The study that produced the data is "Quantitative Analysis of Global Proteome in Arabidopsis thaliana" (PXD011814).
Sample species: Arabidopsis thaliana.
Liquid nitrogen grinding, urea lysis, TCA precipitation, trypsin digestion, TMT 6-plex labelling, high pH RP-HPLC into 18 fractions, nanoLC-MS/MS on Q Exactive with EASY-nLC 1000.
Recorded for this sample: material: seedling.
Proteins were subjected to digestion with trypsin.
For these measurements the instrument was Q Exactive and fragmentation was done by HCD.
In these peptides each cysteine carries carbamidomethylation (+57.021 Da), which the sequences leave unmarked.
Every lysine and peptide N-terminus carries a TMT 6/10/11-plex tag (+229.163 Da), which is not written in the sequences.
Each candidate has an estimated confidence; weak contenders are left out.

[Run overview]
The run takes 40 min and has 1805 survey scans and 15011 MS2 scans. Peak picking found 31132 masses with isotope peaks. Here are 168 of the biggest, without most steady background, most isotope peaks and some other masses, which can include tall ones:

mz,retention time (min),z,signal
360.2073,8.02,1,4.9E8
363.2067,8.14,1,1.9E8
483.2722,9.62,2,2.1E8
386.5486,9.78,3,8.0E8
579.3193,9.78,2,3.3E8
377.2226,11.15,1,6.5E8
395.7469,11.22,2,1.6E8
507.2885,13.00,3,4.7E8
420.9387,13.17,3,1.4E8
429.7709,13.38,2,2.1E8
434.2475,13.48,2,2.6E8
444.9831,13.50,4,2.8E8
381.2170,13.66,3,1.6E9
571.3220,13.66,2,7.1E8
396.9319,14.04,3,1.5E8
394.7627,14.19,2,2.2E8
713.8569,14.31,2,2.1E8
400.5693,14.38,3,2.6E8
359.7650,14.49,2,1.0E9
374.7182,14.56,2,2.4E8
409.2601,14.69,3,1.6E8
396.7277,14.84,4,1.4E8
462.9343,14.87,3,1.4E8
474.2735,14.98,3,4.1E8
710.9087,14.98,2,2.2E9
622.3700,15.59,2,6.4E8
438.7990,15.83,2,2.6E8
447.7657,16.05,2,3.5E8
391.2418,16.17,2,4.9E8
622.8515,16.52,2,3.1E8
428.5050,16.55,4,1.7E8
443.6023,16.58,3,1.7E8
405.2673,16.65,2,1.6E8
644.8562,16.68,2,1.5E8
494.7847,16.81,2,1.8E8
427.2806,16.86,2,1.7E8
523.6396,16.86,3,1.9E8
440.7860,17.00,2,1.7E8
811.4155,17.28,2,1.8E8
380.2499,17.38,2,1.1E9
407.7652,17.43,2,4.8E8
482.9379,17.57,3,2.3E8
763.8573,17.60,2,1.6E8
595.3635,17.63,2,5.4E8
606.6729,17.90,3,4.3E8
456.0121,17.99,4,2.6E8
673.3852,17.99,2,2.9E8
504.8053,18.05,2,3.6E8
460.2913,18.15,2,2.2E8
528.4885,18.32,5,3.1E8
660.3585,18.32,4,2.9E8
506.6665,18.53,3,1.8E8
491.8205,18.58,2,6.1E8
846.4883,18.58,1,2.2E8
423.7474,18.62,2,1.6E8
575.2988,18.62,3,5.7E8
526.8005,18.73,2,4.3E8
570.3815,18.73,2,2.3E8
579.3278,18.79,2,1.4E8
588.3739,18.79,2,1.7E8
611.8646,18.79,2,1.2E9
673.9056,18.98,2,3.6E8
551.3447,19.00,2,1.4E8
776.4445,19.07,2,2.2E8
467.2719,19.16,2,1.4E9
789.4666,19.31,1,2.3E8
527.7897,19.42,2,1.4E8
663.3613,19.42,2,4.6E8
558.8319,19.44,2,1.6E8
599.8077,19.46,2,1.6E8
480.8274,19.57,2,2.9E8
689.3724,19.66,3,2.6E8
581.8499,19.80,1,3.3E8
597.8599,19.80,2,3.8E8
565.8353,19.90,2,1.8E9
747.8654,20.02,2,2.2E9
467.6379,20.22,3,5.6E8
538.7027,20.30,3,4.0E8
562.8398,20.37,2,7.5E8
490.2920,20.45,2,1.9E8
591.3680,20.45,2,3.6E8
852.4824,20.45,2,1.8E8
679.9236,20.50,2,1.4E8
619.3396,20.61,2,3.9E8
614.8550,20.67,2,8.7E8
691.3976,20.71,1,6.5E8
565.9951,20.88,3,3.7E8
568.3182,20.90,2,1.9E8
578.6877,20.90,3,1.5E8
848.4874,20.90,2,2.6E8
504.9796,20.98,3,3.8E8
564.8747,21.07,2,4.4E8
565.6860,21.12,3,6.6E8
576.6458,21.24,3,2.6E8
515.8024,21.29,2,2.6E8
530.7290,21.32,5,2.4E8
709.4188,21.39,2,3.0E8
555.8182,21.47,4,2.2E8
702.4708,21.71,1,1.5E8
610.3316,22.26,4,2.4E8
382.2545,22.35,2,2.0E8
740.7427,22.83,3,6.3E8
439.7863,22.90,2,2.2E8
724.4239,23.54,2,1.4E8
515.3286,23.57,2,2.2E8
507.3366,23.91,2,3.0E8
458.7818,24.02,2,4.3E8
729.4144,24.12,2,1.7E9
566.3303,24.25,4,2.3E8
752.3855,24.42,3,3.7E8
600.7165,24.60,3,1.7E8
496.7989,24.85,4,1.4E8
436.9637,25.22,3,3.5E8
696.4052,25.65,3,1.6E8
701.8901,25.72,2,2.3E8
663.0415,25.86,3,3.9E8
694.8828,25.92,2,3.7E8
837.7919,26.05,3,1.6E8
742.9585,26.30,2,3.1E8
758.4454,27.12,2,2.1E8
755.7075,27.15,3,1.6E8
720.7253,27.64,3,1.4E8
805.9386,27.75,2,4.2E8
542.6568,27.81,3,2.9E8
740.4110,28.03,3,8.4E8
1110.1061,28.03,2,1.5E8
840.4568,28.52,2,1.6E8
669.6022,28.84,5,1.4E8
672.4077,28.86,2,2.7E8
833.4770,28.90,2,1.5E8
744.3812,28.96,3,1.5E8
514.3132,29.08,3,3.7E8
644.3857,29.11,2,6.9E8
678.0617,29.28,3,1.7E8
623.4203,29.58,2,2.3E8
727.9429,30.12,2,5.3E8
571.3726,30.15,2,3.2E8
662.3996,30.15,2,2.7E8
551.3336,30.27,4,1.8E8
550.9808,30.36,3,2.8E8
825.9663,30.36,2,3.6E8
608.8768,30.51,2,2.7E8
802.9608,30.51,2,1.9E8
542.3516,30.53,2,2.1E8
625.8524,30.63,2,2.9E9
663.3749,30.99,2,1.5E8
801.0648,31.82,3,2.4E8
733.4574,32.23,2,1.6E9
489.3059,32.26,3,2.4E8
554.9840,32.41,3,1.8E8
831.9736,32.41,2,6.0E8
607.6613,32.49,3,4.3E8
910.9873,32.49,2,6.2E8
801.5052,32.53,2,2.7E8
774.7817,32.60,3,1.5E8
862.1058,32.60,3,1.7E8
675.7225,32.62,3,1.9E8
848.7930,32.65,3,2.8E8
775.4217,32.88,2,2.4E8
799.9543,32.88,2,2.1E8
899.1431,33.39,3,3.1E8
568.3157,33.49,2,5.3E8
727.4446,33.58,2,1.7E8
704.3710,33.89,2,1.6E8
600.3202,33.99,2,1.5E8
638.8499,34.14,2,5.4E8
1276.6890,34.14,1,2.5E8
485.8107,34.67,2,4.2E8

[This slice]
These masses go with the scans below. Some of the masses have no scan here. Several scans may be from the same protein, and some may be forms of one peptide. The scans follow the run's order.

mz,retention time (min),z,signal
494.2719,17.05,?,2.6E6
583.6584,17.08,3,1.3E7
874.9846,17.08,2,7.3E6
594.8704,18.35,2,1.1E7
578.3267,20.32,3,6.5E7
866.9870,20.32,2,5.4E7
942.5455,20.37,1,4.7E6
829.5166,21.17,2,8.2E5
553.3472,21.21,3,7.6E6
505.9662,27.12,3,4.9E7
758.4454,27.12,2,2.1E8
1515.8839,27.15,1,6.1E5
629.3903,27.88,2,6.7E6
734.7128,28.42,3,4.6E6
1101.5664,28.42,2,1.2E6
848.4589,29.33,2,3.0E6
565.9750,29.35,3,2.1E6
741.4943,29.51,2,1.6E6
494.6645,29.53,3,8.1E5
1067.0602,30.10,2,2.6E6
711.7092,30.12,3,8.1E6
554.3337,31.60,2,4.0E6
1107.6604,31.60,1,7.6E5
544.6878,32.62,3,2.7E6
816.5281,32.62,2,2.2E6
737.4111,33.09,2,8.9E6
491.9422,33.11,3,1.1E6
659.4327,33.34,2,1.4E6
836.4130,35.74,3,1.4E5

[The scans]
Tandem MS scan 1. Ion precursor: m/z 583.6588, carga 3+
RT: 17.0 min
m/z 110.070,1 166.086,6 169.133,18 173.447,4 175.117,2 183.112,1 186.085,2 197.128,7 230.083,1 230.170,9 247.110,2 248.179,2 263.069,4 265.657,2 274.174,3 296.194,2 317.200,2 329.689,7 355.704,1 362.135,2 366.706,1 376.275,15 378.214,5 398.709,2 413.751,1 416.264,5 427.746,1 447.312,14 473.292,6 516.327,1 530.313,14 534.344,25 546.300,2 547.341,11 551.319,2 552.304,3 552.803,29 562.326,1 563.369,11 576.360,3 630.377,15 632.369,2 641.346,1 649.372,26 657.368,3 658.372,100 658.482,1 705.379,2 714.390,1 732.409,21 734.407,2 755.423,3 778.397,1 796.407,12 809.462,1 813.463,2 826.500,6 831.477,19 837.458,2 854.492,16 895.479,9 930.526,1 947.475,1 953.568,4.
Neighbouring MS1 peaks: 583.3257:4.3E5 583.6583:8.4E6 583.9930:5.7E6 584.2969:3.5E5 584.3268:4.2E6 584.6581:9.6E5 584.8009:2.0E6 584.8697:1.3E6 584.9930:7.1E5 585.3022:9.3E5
Sequence: SVGGQPVVM(+15.99)DSAK 0.99
Source protein: Glutamate-1-semialdehyde 2,1-aminomutase 2, chloroplastic (GSA2, Q42522)
Peak labels: internal PV-CO = 169.133; internal GQ = 186.085; internal PV = 197.128; intact tag = 230.170; internal VM(+15.99) = 247.110; internal M(+15.99)D = 263.069; internal PVV = 296.194; b1 = 317.200; internal VM(+15.99)D = 362.135; y5-CH4SO++ = 366.706; y1 = 376.275; y5++ = 398.709; y2 = 447.312; b3 = 473.292; b4 = 530.313; y3 = 534.344; y8++ = 546.300; parent-CH4SO+++ = 562.326; a5 = 630.377; b5-NH3 = 641.346; y4 = 649.372; b5 = 658.372; y5-CH4SO = 732.409; b6 = 755.423; y5-H2O = 778.397; y5 = 796.407; a7 = 826.500; y6-CH4SO = 831.477; b7-NH3 = 837.458; b7 = 854.492; y6 = 895.479; b8 = 953.568

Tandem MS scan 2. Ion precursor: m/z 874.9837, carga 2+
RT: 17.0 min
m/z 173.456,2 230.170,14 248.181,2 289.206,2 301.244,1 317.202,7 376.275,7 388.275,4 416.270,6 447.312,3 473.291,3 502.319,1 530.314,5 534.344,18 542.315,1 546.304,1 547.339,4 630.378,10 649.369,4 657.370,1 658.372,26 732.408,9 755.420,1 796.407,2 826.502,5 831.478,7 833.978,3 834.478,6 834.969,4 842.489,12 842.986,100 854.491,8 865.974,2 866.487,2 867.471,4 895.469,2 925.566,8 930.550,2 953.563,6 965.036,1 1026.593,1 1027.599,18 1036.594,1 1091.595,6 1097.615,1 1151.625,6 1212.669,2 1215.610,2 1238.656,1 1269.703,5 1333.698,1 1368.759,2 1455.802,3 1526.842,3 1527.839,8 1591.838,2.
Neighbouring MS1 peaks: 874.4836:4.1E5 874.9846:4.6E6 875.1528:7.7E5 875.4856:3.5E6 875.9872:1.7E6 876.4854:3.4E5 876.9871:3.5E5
The same neutral mass as scan 1, at another charge and at about the same time. Shared peaks include that scan's b8, y1, y2, y3, y4, y5, y6 and y8++.
Sequence: SVGGQPVVM(+15.99)DSAK 0.99
Source protein: Glutamate-1-semialdehyde 2,1-aminomutase 2, chloroplastic (GSA2, Q42522)
Peak labels: intact tag = 230.170; a1 = 289.206; b1 = 317.202; y1 = 376.275; a2 = 388.275; b2 = 416.270; y2 = 447.312; b3 = 473.291; a4 = 502.319; b4 = 530.314; y3 = 534.344; y8++ = 546.304; a5 = 630.378; y4 = 649.369; b5 = 658.372; y5-CH4SO = 732.408; b6 = 755.420; y5 = 796.407; a7 = 826.502; y6-CH4SO = 831.478; parent-CH4SO++ = 842.986; b7 = 854.491; parent-H2O++ = 865.974; y6 = 895.469; a8 = 925.566; y7-CH4SO = 930.550; b8 = 953.563; y8-CH4SO = 1027.599; b9-CH4SO = 1036.594; y8 = 1091.595; b10-CH4SO = 1151.625; b11-CH4SO = 1238.656; y11-CH4SO = 1269.703; y11 = 1333.698; y12-CH4SO = 1368.759

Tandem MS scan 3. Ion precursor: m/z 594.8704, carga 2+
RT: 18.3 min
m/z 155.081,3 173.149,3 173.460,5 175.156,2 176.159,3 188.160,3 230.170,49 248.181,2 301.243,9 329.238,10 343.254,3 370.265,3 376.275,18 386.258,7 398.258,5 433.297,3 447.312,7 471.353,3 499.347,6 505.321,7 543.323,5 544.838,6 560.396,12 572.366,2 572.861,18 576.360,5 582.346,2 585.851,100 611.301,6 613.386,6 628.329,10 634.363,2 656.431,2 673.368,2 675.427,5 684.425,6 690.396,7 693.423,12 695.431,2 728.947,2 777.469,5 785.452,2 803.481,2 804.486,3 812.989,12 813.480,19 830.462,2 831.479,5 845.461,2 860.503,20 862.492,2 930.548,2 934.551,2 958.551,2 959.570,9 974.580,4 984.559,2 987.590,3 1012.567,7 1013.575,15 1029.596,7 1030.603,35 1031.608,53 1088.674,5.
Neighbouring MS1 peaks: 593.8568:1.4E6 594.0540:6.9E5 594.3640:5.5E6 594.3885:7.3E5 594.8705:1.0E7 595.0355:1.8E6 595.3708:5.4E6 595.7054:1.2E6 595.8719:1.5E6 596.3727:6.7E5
Sequence: VGLNAEK 0.99
Source protein: Magnesium-chelatase subunit ChlD, chloroplastic (CHLD, Q9SJE1)
Peak labels: intact tag = 230.170; a1 = 301.243; b1 = 329.238; y1 = 376.275; b2 = 386.258; a3 = 471.353; b3 = 499.347; y2 = 505.321; y3 = 576.360; b4 = 613.386; a5 = 656.431; y4-NH3 = 673.368; b5 = 684.425; y4 = 690.396; y5 = 803.481; y6 = 860.503

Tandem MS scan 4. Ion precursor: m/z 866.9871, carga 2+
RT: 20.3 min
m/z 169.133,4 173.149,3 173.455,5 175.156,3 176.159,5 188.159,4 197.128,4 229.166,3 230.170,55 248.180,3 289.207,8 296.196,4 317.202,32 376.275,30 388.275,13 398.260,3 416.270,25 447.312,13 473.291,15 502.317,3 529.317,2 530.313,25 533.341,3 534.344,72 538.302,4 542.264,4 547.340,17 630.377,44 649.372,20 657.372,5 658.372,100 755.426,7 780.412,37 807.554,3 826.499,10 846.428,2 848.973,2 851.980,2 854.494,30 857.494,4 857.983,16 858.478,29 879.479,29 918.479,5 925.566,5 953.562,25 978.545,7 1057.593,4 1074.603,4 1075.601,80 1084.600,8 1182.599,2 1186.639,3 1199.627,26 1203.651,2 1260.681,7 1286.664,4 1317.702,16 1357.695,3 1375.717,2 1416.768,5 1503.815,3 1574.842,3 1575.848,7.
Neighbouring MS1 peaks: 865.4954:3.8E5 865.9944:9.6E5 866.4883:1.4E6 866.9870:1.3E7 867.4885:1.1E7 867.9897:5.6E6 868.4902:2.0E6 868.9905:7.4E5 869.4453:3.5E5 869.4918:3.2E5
Against scan 2, the neutral mass is about 15.99 Da lighter. The peaks in common include that scan's b5, b6, b7, b8, y1, y2, y3 and y4. Shifted by that mass, divided by the ion's charge: that scan's y5 to 780.412, y6 to 879.479, y8 to 1075.601, y8++ to 538.302, y11 to 1317.702.
Sequence: SVGGQPVVMDSAK 0.99
Source protein: Glutamate-1-semialdehyde 2,1-aminomutase 2, chloroplastic (GSA2, Q42522)
Peak labels: internal PV-CO = 169.133; internal PV = 197.128; intact tag = 230.170; a1 = 289.207; internal PVV = 296.196; b1 = 317.202; y1 = 376.275; a2 = 388.275; b2-H2O = 398.260; b2 = 416.270; y2 = 447.312; b3 = 473.291; a4 = 502.317; b4 = 530.313; y3 = 534.344; y8++ = 538.302; internal PVVMD = 542.264; a5 = 630.377; y4 = 649.372; b5 = 658.372; b6 = 755.426; y5 = 780.412; a7 = 826.499; b7 = 854.494; parent-H2O++ = 857.983; parent-NH3++ = 858.478; y6 = 879.479; a8 = 925.566; b8 = 953.562; y7 = 978.545; y8-H2O = 1057.593; y8 = 1075.601; b9 = 1084.600; b10-NH3 = 1182.599; y9-NH3 = 1186.639; b10 = 1199.627; y9 = 1203.651; y10 = 1260.681; b11 = 1286.664; y11 = 1317.702; b12 = 1357.695; y12 = 1416.768

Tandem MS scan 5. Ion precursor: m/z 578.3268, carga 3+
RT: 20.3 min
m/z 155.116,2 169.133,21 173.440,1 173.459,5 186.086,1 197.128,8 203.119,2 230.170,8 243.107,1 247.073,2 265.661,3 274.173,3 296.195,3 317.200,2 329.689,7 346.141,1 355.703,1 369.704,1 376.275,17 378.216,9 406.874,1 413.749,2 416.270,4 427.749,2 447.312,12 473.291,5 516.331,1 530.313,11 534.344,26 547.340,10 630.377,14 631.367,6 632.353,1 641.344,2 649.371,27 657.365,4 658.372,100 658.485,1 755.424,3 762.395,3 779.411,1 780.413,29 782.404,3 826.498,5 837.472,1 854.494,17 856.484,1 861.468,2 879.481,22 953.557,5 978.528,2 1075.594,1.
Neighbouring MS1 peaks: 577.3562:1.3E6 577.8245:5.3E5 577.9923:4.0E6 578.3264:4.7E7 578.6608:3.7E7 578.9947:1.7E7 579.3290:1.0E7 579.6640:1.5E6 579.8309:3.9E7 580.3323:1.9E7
Same neutral mass as scan 4, in a different charge state and at about the same time. Recurring here: scan 4's b8, y1, y2, y3, y4, y5, y6 and y8.
Sequence: SVGGQPVVMDSAK 0.99
Source protein: Glutamate-1-semialdehyde 2,1-aminomutase 2, chloroplastic (GSA2, Q42522)
Peak labels: internal PV-CO = 169.133; internal GQ = 186.086; internal PV = 197.128; intact tag = 230.170; internal GGQ = 243.107; internal MD = 247.073; internal PVV = 296.195; b1 = 317.200; internal VMD = 346.141; y1 = 376.275; b2 = 416.270; y2 = 447.312; b3 = 473.291; y3-H2O = 516.331; b4 = 530.313; y3 = 534.344; a5 = 630.377; b5-NH3 = 641.344; y4 = 649.371; b5 = 658.372; b6 = 755.424; y5-H2O = 762.395; y5 = 780.413; a7 = 826.498; b7-NH3 = 837.472; b7 = 854.494; y6-H2O = 861.468; y6 = 879.481; b8 = 953.557; y8 = 1075.594

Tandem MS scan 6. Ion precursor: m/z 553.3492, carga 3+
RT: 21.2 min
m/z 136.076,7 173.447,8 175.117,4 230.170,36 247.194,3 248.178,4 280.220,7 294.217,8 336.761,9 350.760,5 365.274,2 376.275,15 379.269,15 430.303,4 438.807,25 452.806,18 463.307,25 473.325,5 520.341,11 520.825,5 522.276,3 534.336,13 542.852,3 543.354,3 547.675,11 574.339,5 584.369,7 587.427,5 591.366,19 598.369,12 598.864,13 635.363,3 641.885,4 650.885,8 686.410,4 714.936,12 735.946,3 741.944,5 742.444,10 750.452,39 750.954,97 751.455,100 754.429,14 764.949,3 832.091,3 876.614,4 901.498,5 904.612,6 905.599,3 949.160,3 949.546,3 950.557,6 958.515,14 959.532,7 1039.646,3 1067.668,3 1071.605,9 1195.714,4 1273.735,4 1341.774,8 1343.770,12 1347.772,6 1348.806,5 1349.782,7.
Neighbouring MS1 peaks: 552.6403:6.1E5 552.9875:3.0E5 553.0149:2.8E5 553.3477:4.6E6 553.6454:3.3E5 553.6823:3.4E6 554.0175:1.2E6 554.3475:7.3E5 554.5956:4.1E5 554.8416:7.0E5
Sequence: KLGFYQSK 0.90
Source protein: At5g52960 (MNB8.2, Q9LVV6)
Peak labels: immonium Y = 136.076; intact tag = 230.170; b1++ = 294.217; b2++ = 350.760; y1 = 376.275; b3++ = 379.269; b4++ = 452.806; y2 = 463.307; b5++ = 534.336; parent-NH3+++ = 547.675; y3-NH3 = 574.339; b1 = 587.427; y3 = 591.366; b6++ = 598.369; b7++ = 641.885; y4 = 754.429; y5 = 901.498; b4 = 904.612; y6 = 958.515; b5 = 1067.668; y7 = 1071.605; b6 = 1195.714

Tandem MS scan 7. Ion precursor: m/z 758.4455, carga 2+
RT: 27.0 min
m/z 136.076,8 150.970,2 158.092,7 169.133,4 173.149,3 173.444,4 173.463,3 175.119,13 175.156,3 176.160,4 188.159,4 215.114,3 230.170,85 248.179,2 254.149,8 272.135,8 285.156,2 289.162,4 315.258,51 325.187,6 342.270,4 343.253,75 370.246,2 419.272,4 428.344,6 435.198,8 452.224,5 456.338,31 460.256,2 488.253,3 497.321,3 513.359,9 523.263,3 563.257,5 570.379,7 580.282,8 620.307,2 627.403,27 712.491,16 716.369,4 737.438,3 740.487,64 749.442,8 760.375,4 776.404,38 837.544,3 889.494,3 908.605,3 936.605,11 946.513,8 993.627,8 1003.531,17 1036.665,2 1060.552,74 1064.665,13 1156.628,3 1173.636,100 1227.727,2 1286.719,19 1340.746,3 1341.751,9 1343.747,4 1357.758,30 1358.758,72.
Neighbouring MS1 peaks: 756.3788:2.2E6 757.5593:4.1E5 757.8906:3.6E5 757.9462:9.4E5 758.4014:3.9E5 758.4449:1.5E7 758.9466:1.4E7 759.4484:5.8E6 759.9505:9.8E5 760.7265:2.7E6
Sequence: IIGGGLPVGAYGGR 0.99
Source protein: Glutamate-1-semialdehyde 2,1-aminomutase 2, chloroplastic (GSA2, Q42522) (or a close relative)
Peak labels: immonium Y = 136.076; y1-NH3 = 158.092; y1 = 175.119; y2-NH3 = 215.114; intact tag = 230.170; internal PVG = 254.149; y3-NH3 = 272.135; internal IGGG = 285.156; y3 = 289.162; a1 = 315.258; internal GGLP = 325.187; b1 = 343.253; a2 = 428.344; y4-NH3 = 435.198; y4 = 452.224; b2 = 456.338; internal PVGAY = 488.253; b3 = 513.359; y5 = 523.263; y6-NH3 = 563.257; b4 = 570.379; y6 = 580.282; b5 = 627.403; a6 = 712.491; b6 = 740.487; parent-H2O++ = 749.442; y8 = 776.404; b7 = 837.544; y9 = 889.494; b8 = 936.605; y10 = 946.513; b9 = 993.627; y11 = 1003.531; a10 = 1036.665; y12 = 1060.552; b10 = 1064.665; y13 = 1173.636; b11 = 1227.727

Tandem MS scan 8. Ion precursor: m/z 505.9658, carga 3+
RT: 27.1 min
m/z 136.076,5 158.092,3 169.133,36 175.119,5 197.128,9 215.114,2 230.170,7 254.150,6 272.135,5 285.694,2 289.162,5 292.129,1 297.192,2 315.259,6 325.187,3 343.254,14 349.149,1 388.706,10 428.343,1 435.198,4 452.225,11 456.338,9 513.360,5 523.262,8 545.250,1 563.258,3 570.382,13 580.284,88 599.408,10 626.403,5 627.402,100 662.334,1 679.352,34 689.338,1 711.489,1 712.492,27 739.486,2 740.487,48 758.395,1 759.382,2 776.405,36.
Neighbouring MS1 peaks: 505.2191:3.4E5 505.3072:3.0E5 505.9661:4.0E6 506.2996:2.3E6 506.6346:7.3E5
Same neutral mass as scan 7, at another charge and at about the same time. Recurring here: scan 7's b5, b6, y1, y3, y4, y5, y6 and y8.
Sequence: IIGGGLPVGAYGGR 0.99
Source protein: Glutamate-1-semialdehyde 2,1-aminomutase 2, chloroplastic (GSA2, Q42522) (or a close relative)
Peak labels: immonium Y = 136.076; y1-NH3 = 158.092; internal PV-CO = 169.133; y1 = 175.119; internal PV = 197.128; y2-NH3 = 215.114; intact tag = 230.170; internal PVG = 254.150; y3-NH3 = 272.135; y3 = 289.162; internal GAY = 292.129; a1 = 315.259; internal GGLP = 325.187; b1 = 343.254; internal GAYG = 349.149; y8++ = 388.706; a2 = 428.343; y4-NH3 = 435.198; y4 = 452.225; b2 = 456.338; b3 = 513.360; y5 = 523.262; y6-NH3 = 563.258; b4 = 570.382; y6 = 580.284; a5 = 599.408; b5 = 627.402; y7 = 679.352; a6 = 712.492; b6 = 740.487; y8-NH3 = 759.382; y8 = 776.405

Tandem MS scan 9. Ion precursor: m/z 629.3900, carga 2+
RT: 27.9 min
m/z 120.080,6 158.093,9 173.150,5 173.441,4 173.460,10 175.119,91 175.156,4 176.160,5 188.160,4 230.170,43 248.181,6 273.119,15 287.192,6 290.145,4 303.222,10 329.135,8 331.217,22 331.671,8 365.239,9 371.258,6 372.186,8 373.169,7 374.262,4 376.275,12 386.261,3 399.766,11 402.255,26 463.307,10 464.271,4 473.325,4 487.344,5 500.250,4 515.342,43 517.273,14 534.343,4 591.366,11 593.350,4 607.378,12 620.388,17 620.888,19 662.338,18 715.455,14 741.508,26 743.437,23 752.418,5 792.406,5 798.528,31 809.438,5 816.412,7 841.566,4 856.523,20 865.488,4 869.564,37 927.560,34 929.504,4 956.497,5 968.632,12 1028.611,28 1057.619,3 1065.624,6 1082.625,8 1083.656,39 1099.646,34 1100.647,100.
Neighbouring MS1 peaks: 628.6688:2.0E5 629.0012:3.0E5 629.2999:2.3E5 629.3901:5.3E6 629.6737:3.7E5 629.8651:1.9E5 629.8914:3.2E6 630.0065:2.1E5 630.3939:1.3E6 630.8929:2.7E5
Sequence: TALLLGAVDR 0.99
Source protein: Magnesium-chelatase subunit ChlD, chloroplastic (CHLD, Q9SJE1)
Peak labels: y1-NH3 = 158.093; y1 = 175.119; intact tag = 230.170; y2-NH3 = 273.119; y2 = 290.145; a1 = 303.222; b1 = 331.217; y3-NH3 = 372.186; a2 = 374.262; b2 = 402.255; a3 = 487.344; y5-NH3 = 500.250; b3 = 515.342; y5 = 517.273; parent-H2O++ = 620.388; parent-H2O++ iso1 = 620.888; b5 = 741.508; y7 = 743.437; b6 = 798.528; a7 = 841.566; y8 = 856.523; b7 = 869.564; y9 = 927.560; b8 = 968.632; b9 = 1083.656

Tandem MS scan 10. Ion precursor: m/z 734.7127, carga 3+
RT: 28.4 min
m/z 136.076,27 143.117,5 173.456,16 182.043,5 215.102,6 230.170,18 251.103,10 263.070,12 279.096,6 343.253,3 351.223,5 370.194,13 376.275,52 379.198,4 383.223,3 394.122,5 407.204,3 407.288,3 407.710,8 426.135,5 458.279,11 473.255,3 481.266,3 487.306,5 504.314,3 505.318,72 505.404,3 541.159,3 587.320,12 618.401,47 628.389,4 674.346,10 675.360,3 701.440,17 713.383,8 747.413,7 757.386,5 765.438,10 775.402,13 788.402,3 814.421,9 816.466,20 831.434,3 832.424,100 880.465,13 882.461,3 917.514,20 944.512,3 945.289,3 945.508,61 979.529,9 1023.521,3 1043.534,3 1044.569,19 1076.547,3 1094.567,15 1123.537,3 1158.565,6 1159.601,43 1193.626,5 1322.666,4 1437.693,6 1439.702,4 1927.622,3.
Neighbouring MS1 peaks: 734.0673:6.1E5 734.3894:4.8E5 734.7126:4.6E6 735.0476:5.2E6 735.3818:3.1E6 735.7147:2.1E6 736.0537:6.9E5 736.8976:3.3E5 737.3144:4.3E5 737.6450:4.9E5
Sequence: LDESTGIVDYDM(+15.99)LEK 0.99
Source protein: Serine hydroxymethyltransferase 3, chloroplastic (SHM3, Q94JQ3)
Peak labels: immonium Y = 136.076; internal VD = 215.102; intact tag = 230.170; internal DY-CO = 251.103; internal DM(+15.99) = 263.070; internal DY = 279.096; b1 = 343.253; y4-CH4SO++ = 351.223; y1 = 376.275; y4++ = 383.223; internal DYD = 394.122; internal YDM(+15.99) = 426.135; b2 = 458.279; y2-H2O = 487.306; y2 = 505.318; internal DYDM(+15.99) = 541.159; b3 = 587.320; y3 = 618.401; y4-CH4SO = 701.440; parent-CH4SO+++ = 713.383; a5 = 747.413; b5-H2O = 757.386; y4 = 765.438; b5 = 775.402; b6-H2O = 814.421; y5-CH4SO = 816.466; b6 = 832.424; y5 = 880.465; a7 = 917.514; b7 = 945.508; y6-CH4SO = 979.529; y6 = 1043.534; b8 = 1044.569; y7 = 1158.565; b9 = 1159.601; y8-CH4SO = 1193.626; b10 = 1322.666; b11 = 1437.693

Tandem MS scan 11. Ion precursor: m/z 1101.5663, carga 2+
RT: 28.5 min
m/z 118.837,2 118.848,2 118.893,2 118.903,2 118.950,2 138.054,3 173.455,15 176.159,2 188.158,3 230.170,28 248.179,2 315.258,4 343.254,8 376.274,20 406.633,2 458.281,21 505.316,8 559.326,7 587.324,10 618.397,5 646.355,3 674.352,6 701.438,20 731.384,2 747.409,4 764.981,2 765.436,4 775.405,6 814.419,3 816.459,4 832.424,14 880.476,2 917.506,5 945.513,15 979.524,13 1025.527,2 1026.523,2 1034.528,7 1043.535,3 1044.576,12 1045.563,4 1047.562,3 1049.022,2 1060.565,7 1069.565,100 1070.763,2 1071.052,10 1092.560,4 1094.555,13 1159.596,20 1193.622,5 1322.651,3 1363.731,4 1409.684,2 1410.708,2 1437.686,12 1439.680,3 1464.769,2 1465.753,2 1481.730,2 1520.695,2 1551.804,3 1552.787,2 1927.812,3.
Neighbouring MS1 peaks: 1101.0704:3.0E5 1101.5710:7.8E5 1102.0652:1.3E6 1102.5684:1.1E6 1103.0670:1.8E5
The same neutral mass as scan 10, in a different charge state and at about the same time. The peaks in common include scan 10's b10, b11, y1, y2, y3, y4, y5 and y6.
Sequence: LDESTGIVDYDM(+15.99)LEK 0.99
Source protein: Serine hydroxymethyltransferase 3, chloroplastic (SHM3, Q94JQ3)
Peak labels: intact tag = 230.170; a1 = 315.258; b1 = 343.254; y1 = 376.274; b2 = 458.281; y2 = 505.316; a3 = 559.326; b3 = 587.324; y3 = 618.397; a4 = 646.355; b4 = 674.352; y4-CH4SO = 701.438; a5 = 747.409; y4 = 765.436; b5 = 775.405; b6-H2O = 814.419; y5-CH4SO = 816.459; b6 = 832.424; y5 = 880.476; b7 = 945.513; y6-CH4SO = 979.524; y6-H2O = 1025.527; y6-H2O iso1 = 1026.523; y6 = 1043.535; b8 = 1044.576; parent-CH4SO++ = 1069.565; parent-H2O++ = 1092.560; y7-CH4SO = 1094.555; b9 = 1159.596; y8-CH4SO = 1193.622; b10 = 1322.651; y10-CH4SO = 1363.731; y10-NH3 = 1410.708; b11 = 1437.686; y11-CH4SO = 1464.769; y12-CH4SO = 1551.804

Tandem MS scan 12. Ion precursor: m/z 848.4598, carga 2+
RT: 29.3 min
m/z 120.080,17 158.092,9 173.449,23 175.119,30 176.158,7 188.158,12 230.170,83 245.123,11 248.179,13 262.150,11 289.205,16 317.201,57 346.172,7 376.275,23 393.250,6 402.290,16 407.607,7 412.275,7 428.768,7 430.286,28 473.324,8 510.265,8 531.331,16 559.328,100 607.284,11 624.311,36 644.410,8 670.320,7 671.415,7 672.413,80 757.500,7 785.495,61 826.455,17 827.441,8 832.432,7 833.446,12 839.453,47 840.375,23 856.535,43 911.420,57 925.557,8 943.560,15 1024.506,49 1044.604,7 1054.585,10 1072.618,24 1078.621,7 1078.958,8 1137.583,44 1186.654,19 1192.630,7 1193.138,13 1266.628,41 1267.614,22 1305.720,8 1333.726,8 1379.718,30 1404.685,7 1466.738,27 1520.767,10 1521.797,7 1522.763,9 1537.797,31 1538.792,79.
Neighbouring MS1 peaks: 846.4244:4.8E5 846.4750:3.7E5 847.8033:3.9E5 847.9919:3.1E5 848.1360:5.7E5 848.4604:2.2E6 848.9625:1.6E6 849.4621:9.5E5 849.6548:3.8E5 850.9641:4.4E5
Sequence: SLELIASENFTSR 0.99
Source protein: Serine hydroxymethyltransferase 3, chloroplastic (SHM3, Q94JQ3)
Peak labels: immonium F = 120.080; y1-NH3 = 158.092; y1 = 175.119; intact tag = 230.170; y2-NH3 = 245.123; y2 = 262.150; a1 = 289.205; b1 = 317.201; y3-NH3 = 346.172; a2 = 402.290; b2-H2O = 412.275; b2 = 430.286; y4 = 510.265; a3 = 531.331; b3 = 559.328; y5-NH3 = 607.284; y5 = 624.311; b4 = 672.413; a5 = 757.500; b5 = 785.495; parent-H2O++ = 839.453; y7 = 840.375; b6 = 856.535; y8 = 911.420; b7-H2O = 925.557; b7 = 943.560; y9 = 1024.506; b8-H2O = 1054.585; b8 = 1072.618; y10 = 1137.583; b9 = 1186.654; y11 = 1266.628; a10 = 1305.720; b10 = 1333.726; y12 = 1379.718; b12 = 1521.797

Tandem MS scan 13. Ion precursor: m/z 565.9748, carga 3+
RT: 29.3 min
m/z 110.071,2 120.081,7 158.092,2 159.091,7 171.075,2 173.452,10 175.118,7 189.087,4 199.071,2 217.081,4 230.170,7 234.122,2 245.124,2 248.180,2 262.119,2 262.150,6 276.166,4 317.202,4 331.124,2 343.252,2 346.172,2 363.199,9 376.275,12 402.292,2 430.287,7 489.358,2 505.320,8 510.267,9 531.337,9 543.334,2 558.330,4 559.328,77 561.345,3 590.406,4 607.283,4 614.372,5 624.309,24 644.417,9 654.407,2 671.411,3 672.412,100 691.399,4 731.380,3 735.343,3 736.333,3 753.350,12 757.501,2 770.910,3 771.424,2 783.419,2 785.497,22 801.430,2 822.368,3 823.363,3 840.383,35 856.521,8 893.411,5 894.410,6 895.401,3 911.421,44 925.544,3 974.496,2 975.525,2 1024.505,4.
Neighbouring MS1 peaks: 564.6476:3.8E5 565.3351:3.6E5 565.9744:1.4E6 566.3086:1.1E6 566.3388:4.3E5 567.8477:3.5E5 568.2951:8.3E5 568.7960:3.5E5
Same neutral mass as scan 12, in a different charge state and at about the same time. The peaks in common include scan 12's b5, y1, y2, y4, y5, y7, y8 and y9.
Sequence: SLELIASENFTSR 0.99
Source protein: Serine hydroxymethyltransferase 3, chloroplastic (SHM3, Q94JQ3)
Peak labels: immonium F = 120.081; y1-NH3 = 158.092; internal TS-H2O = 171.075; y1 = 175.118; internal TS = 189.087; internal SE-H2O = 199.071; internal SE = 217.081; intact tag = 230.170; internal NF-CO = 234.122; y2-NH3 = 245.124; internal NF = 262.119; y2 = 262.150; b1 = 317.202; internal SEN = 331.124; y3-NH3 = 346.172; y3 = 363.199; a2 = 402.292; b2 = 430.287; y4 = 510.267; a3 = 531.337; b3 = 559.328; y5-NH3 = 607.283; y5 = 624.309; a4 = 644.417; b4-H2O = 654.407; b4 = 672.412; y6-H2O = 735.343; y6-NH3 = 736.333; y6 = 753.350; a5 = 757.501; b5 = 785.497; y7-H2O = 822.368; y7-NH3 = 823.363; y7 = 840.383; y8-H2O = 893.411; y8-H2O iso1 = 894.410; y8 = 911.421; y9 = 1024.505

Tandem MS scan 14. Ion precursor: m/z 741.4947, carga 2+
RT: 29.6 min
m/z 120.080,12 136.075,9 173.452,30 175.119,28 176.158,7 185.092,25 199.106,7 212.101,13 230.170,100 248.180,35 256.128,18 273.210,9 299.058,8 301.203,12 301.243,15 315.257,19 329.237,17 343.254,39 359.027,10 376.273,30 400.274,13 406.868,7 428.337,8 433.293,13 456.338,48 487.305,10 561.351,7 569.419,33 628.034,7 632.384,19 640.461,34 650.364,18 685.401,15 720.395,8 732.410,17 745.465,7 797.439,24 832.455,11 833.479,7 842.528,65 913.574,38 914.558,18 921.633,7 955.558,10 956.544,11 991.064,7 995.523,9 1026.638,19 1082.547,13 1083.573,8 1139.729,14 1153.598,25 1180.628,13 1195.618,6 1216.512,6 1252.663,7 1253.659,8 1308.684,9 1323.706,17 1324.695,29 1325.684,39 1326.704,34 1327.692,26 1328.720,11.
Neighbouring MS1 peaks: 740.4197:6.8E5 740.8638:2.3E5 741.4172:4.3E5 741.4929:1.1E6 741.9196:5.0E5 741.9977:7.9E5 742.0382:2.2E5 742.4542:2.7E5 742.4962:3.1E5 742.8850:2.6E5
Sequence: LLIAPIAQGK 0.99
Source protein: hypothetical protein (At4g01995, A0A654FL43)
Peak labels: intact tag = 230.170; a1 = 315.257; b1 = 343.254; y1 = 376.273; a2 = 428.337; y2 = 433.293; b2 = 456.338; y3 = 561.351; b3 = 569.419; y4 = 632.384; b4 = 640.461; y5 = 745.465; y6 = 842.528; y7 = 913.574; b7 = 921.633; y8 = 1026.638; y9 = 1139.729

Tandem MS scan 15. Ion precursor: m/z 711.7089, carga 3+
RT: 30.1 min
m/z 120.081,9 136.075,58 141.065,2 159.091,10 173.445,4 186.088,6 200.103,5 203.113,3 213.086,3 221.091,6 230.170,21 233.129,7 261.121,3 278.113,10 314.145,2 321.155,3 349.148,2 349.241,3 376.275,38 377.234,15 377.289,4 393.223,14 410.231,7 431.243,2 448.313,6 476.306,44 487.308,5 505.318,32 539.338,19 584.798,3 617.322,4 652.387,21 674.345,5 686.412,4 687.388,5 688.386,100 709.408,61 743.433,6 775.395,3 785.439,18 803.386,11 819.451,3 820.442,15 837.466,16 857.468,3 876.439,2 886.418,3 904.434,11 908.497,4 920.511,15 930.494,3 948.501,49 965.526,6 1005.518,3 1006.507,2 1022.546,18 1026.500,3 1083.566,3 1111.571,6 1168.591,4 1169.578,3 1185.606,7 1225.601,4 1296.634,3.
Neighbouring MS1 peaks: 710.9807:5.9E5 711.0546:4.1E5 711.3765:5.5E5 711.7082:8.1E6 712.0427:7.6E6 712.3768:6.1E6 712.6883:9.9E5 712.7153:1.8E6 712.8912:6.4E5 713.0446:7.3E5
Sequence: FVPDPYYGGAQGFEK 0.99
Source protein: ADP-ribosyl cyclase/cyclic ADP-ribose hydrolase (RPP1-EstK, A0A0S2RR99)
Peak labels: immonium F = 120.081; immonium Y = 136.075; internal QG = 186.088; internal AQ = 200.103; internal PD = 213.086; internal YG = 221.091; intact tag = 230.170; internal PY-CO = 233.129; internal PY = 261.121; internal YGG = 278.113; internal GGAQ = 314.145; internal YGGA = 349.148; a1 = 349.241; y1 = 376.275; b1 = 377.234; y5-H2O++ = 410.231; a2 = 448.313; b2 = 476.306; y2-H2O = 487.308; y2 = 505.318; y9-NH3++ = 584.798; y3 = 652.387; b4 = 688.386; y4 = 709.408; b5 = 785.439; y5-H2O = 819.451; y5-NH3 = 820.442; y5 = 837.466; y6 = 908.497; a6 = 920.511; b6-H2O = 930.494; b6 = 948.501; y7 = 965.526; y8-NH3 = 1005.518; y8 = 1022.546; a7 = 1083.566; b7 = 1111.571; b8 = 1168.591; y9 = 1185.606; b9 = 1225.601; b10 = 1296.634

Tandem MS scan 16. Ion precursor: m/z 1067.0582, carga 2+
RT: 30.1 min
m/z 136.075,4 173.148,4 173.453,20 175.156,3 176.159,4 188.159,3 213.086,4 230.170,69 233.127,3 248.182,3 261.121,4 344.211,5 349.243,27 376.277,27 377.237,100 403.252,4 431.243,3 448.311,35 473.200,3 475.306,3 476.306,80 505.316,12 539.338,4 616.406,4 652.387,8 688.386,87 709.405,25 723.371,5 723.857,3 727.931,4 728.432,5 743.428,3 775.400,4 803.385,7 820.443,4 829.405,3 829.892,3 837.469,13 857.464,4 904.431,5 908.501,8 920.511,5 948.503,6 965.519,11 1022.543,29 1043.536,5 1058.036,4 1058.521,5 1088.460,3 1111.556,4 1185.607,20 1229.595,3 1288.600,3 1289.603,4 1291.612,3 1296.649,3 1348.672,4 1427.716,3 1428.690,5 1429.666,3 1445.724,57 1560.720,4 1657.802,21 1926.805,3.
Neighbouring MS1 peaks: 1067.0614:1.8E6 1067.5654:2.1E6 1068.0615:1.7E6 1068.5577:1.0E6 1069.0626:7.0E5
Same neutral mass as scan 15, at another charge and at about the same time. Shared peaks include that scan's y2, y3, y4, y5, y6, y7, y8 and y9.
Sequence: FVPDPYYGGAQGFEK 0.99
Source protein: ADP-ribosyl cyclase/cyclic ADP-ribose hydrolase (RPP1-EstK, A0A0S2RR99)
Peak labels: immonium Y = 136.075; internal PD = 213.086; intact tag = 230.170; internal PY-CO = 233.127; internal PY = 261.121; a1 = 349.243; y1 = 376.277; b1 = 377.237; a2 = 448.311; internal PDPY = 473.200; b2 = 476.306; y2 = 505.316; y3 = 652.387; b4 = 688.386; y4 = 709.405; y11++ = 723.371; y5-NH3 = 820.443; y13++ = 829.405; y5 = 837.469; y6 = 908.501; a6 = 920.511; b6 = 948.503; y7 = 965.519; y8 = 1022.543; parent-H2O++ = 1058.036; b7 = 1111.556; y9 = 1185.607; b10 = 1296.649; y10 = 1348.672; y11-H2O = 1427.716; y11-NH3 = 1428.690; y11 = 1445.724; y13 = 1657.802

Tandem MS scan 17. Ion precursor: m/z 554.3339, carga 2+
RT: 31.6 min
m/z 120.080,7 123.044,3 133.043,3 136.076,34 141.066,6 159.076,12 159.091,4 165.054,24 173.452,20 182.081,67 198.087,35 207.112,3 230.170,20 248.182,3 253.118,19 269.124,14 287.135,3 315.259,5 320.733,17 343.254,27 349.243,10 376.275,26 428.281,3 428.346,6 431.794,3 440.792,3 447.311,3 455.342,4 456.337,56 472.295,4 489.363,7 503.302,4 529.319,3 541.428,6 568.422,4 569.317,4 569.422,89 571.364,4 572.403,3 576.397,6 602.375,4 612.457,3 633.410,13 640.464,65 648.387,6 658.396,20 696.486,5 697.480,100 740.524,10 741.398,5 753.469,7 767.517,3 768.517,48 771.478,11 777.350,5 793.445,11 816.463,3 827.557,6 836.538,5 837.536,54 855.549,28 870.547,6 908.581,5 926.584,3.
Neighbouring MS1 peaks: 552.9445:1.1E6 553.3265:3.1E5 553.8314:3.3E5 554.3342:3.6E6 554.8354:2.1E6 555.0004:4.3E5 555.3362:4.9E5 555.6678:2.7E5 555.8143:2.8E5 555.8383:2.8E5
Sequence: LIIAGASAY 0.99
Source protein: Serine hydroxymethyltransferase 3, chloroplastic (SHM3, Q94JQ3)
Peak labels: immonium Y = 136.076; internal AS-H2O = 141.066; internal AS = 159.076; y1 = 182.081; intact tag = 230.170; y2 = 253.118; internal AGAS = 287.135; a1 = 315.259; b1 = 343.254; a2 = 428.346; b2 = 456.337; a3 = 541.428; b3 = 569.422; b4 = 640.464; b5 = 697.480; a6 = 740.524; b6 = 768.517; a7 = 827.557; b7-H2O = 837.536; b7 = 855.549; b8-H2O = 908.581; b8 = 926.584

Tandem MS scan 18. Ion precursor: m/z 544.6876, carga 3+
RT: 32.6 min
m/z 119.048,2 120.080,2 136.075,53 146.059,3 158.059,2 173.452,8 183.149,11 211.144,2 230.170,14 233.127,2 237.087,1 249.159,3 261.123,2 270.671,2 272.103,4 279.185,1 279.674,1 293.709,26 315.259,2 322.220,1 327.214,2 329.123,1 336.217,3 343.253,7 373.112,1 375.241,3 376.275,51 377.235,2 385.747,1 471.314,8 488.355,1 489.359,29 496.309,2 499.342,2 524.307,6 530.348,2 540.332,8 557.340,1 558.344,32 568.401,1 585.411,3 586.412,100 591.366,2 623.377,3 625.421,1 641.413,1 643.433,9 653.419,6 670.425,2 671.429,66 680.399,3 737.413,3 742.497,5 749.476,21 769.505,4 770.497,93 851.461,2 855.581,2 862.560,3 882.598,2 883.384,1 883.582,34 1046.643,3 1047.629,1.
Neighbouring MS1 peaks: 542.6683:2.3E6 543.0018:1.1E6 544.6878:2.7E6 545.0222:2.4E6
Sequence: IQSLVIYPIK 0.99
Source protein: Molybdenum cofactor sulfurase family protein (T19K24.17, O48588)
Peak labels: immonium Y = 136.075; internal PI-CO = 183.149; internal PI = 211.144; intact tag = 230.170; internal YP-CO = 233.127; internal YP = 261.123; y3++ = 293.709; a1 = 315.259; b1 = 343.253; y4++ = 375.241; y1 = 376.275; b2 = 471.314; y2 = 489.359; a3 = 530.348; b3-H2O = 540.332; b3 = 558.344; y3-H2O = 568.401; y3 = 586.412; a4 = 643.433; b4-H2O = 653.419; b4 = 671.429; a5 = 742.497; y4 = 749.476; b5 = 770.497; a6 = 855.581; y5 = 862.560; b6 = 883.582; b7 = 1046.643

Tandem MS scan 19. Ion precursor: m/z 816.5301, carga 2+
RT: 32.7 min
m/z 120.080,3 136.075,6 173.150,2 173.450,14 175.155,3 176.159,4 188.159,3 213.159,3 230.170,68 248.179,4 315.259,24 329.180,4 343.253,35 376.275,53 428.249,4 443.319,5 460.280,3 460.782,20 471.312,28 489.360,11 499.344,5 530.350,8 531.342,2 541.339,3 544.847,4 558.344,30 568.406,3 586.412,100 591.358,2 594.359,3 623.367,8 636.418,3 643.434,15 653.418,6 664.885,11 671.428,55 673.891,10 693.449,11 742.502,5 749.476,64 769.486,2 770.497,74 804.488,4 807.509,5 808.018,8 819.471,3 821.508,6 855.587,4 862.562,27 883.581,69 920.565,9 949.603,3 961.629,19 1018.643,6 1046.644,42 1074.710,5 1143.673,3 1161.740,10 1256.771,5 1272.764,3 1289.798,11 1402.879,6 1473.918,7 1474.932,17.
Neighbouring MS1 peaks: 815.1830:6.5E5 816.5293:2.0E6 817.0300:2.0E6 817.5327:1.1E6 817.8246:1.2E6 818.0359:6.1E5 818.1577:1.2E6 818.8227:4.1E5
The same neutral mass as scan 18, at another charge and at about the same time. Recurring here: scan 18's b5, b6, b7, y1, y2, y3, y4 and y5.
Sequence: IQSLVIYPIK 0.99
Source protein: Molybdenum cofactor sulfurase family protein (T19K24.17, O48588)
Peak labels: immonium Y = 136.075; internal LV = 213.159; intact tag = 230.170; a1 = 315.259; internal QSL = 329.180; b1 = 343.253; y1 = 376.275; internal QSLV = 428.249; a2 = 443.319; b2 = 471.312; y2 = 489.360; a3 = 530.350; b3 = 558.344; y3 = 586.412; a4 = 643.434; b4-H2O = 653.418; b4 = 671.428; a5 = 742.502; y4 = 749.476; b5 = 770.497; parent-NH3++ = 808.018; a6 = 855.587; y5 = 862.562; b6 = 883.581; y6 = 961.629; a7 = 1018.643; b7 = 1046.644; y7 = 1074.710; y8 = 1161.740; b9 = 1256.771; y9-NH3 = 1272.764; y9 = 1289.798

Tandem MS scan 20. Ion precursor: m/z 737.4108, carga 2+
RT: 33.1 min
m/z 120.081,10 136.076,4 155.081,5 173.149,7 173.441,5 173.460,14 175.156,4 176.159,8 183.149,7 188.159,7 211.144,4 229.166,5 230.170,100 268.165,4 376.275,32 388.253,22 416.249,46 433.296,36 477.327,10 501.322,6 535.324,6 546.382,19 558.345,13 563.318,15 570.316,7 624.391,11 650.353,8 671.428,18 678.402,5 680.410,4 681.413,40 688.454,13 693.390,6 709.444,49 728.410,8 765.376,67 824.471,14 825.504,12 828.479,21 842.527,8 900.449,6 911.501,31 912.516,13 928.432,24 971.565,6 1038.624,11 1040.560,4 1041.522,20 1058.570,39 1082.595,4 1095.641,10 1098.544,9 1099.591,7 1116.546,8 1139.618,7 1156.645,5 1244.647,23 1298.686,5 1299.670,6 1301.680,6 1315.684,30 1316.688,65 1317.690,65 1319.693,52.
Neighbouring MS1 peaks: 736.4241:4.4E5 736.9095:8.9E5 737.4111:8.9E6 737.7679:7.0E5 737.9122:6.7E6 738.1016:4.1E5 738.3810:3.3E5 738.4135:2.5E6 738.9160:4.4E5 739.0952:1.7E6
Sequence: WFSDYLGK 0.99
Source protein: Molybdenum cofactor sulfurase family protein (T19K24.17, O48588)
Peak labels: immonium F = 120.081; immonium Y = 136.076; intact tag = 230.170; y1 = 376.275; a1 = 388.253; b1 = 416.249; y2 = 433.296; a2 = 535.324; y3 = 546.382; b2 = 563.318; b3 = 650.353; y4 = 709.444; parent-H2O++ = 728.410; b4 = 765.376; y5 = 824.471; a5 = 900.449; y6 = 911.501; b5 = 928.432; y7-H2O = 1040.560; b6 = 1041.522; y7 = 1058.570; b7 = 1098.544

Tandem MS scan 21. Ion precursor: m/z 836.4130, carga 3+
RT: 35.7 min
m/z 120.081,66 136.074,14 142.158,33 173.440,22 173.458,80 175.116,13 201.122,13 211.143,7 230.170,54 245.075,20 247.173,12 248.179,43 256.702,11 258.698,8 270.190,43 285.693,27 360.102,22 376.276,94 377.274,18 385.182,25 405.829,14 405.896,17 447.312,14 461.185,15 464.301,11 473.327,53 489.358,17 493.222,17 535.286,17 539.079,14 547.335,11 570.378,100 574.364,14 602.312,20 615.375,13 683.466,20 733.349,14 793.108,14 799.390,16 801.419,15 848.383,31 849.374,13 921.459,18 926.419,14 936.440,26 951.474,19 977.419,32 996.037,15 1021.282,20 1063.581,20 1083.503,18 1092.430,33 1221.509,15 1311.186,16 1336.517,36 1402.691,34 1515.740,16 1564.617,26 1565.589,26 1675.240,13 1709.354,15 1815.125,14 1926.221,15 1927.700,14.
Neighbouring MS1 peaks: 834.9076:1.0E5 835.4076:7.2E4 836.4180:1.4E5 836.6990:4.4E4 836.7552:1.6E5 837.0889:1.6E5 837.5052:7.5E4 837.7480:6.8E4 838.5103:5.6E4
Sequence: WGEMDEDEDLDFLLPPK 0.90
Source protein: Eukaryotic translation initiation factor 3 subunit G (EIF3G1, F4J6A1)
Peak labels: immonium F = 120.081; intact tag = 230.170; y3++ = 285.693; internal DED = 360.102; y1 = 376.276; y2 = 473.327; y3 = 570.378; b3 = 602.312; y4 = 683.466; b4 = 733.349; b5 = 848.383; b6 = 977.419; b7 = 1092.430; b8 = 1221.509; b9 = 1336.517; b11 = 1564.617

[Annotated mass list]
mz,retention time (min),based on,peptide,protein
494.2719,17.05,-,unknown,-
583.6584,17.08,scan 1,SVGGQPVVM(+15.99)DSAK,GSA2
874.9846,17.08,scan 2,SVGGQPVVM(+15.99)DSAK,GSA2
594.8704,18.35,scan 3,VGLNAEK,CHLD
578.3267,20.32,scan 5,SVGGQPVVMDSAK,GSA2
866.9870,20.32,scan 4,SVGGQPVVMDSAK,GSA2
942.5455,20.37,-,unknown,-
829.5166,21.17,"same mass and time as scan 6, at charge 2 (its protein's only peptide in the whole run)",KLGFYQSK,MNB8.2 (rests on one peptide)
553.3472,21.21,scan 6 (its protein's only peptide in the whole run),KLGFYQSK,MNB8.2 (rests on one peptide)
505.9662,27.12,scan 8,IIGGGLPVGAYGGR,GSA2 (or a close relative)
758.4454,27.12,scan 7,IIGGGLPVGAYGGR,GSA2 (or a close relative)
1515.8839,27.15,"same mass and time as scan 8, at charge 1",IIGGGLPVGAYGGR,GSA2 (or a close relative)
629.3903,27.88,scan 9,TALLLGAVDR,CHLD
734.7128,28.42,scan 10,LDESTGIVDYDM(+15.99)LEK,SHM3
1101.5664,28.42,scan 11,LDESTGIVDYDM(+15.99)LEK,SHM3
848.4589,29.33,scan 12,SLELIASENFTSR,SHM3
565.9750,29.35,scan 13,SLELIASENFTSR,SHM3
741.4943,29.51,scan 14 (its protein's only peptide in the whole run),LLIAPIAQGK,hypothetical protein (A0A654FL43) (rests on one peptide)
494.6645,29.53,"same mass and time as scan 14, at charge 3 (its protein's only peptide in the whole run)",LLIAPIAQGK,hypothetical protein (A0A654FL43) (rests on one peptide)
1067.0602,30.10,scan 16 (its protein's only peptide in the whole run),FVPDPYYGGAQGFEK,RPP1-EstK (rests on one peptide)
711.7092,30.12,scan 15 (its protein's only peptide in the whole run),FVPDPYYGGAQGFEK,RPP1-EstK (rests on one peptide)
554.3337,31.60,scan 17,LIIAGASAY,SHM3
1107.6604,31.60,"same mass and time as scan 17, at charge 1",LIIAGASAY,SHM3
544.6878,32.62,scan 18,IQSLVIYPIK,T19K24.17
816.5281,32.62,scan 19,IQSLVIYPIK,T19K24.17
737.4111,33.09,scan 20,WFSDYLGK,T19K24.17
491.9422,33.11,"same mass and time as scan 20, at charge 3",WFSDYLGK,T19K24.17
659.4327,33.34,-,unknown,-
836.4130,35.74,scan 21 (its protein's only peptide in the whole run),WGEMDEDEDLDFLLPPK,EIF3G1 (rests on one peptide)

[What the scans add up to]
- Scans 1, 2, 4, 5, 7 and 8: 2 peptides of Glutamate-1-semialdehyde 2,1-aminomutase 2, chloroplastic (GSA2, Q42522). These scans cover residues 75-87 and 313-326 of its 472 residues. 1 of the peptides could also come from a close relative.
- Scans 3 and 9: 2 peptides of Magnesium-chelatase subunit ChlD, chloroplastic (CHLD, Q9SJE1). These scans cover residues 96-105 and 643-649 of its 760 residues.
- Scans 10, 11, 12, 13 and 17: 3 peptides of Serine hydroxymethyltransferase 3, chloroplastic (SHM3, Q94JQ3). These scans cover residues 104-116, 231-245 and 254-262 of its 529 residues.
- Scans 18, 19 and 20: 2 peptides of Molybdenum cofactor sulfurase family protein (T19K24.17, O48588). These scans cover residues 7-16 and 124-131 of its 308 residues.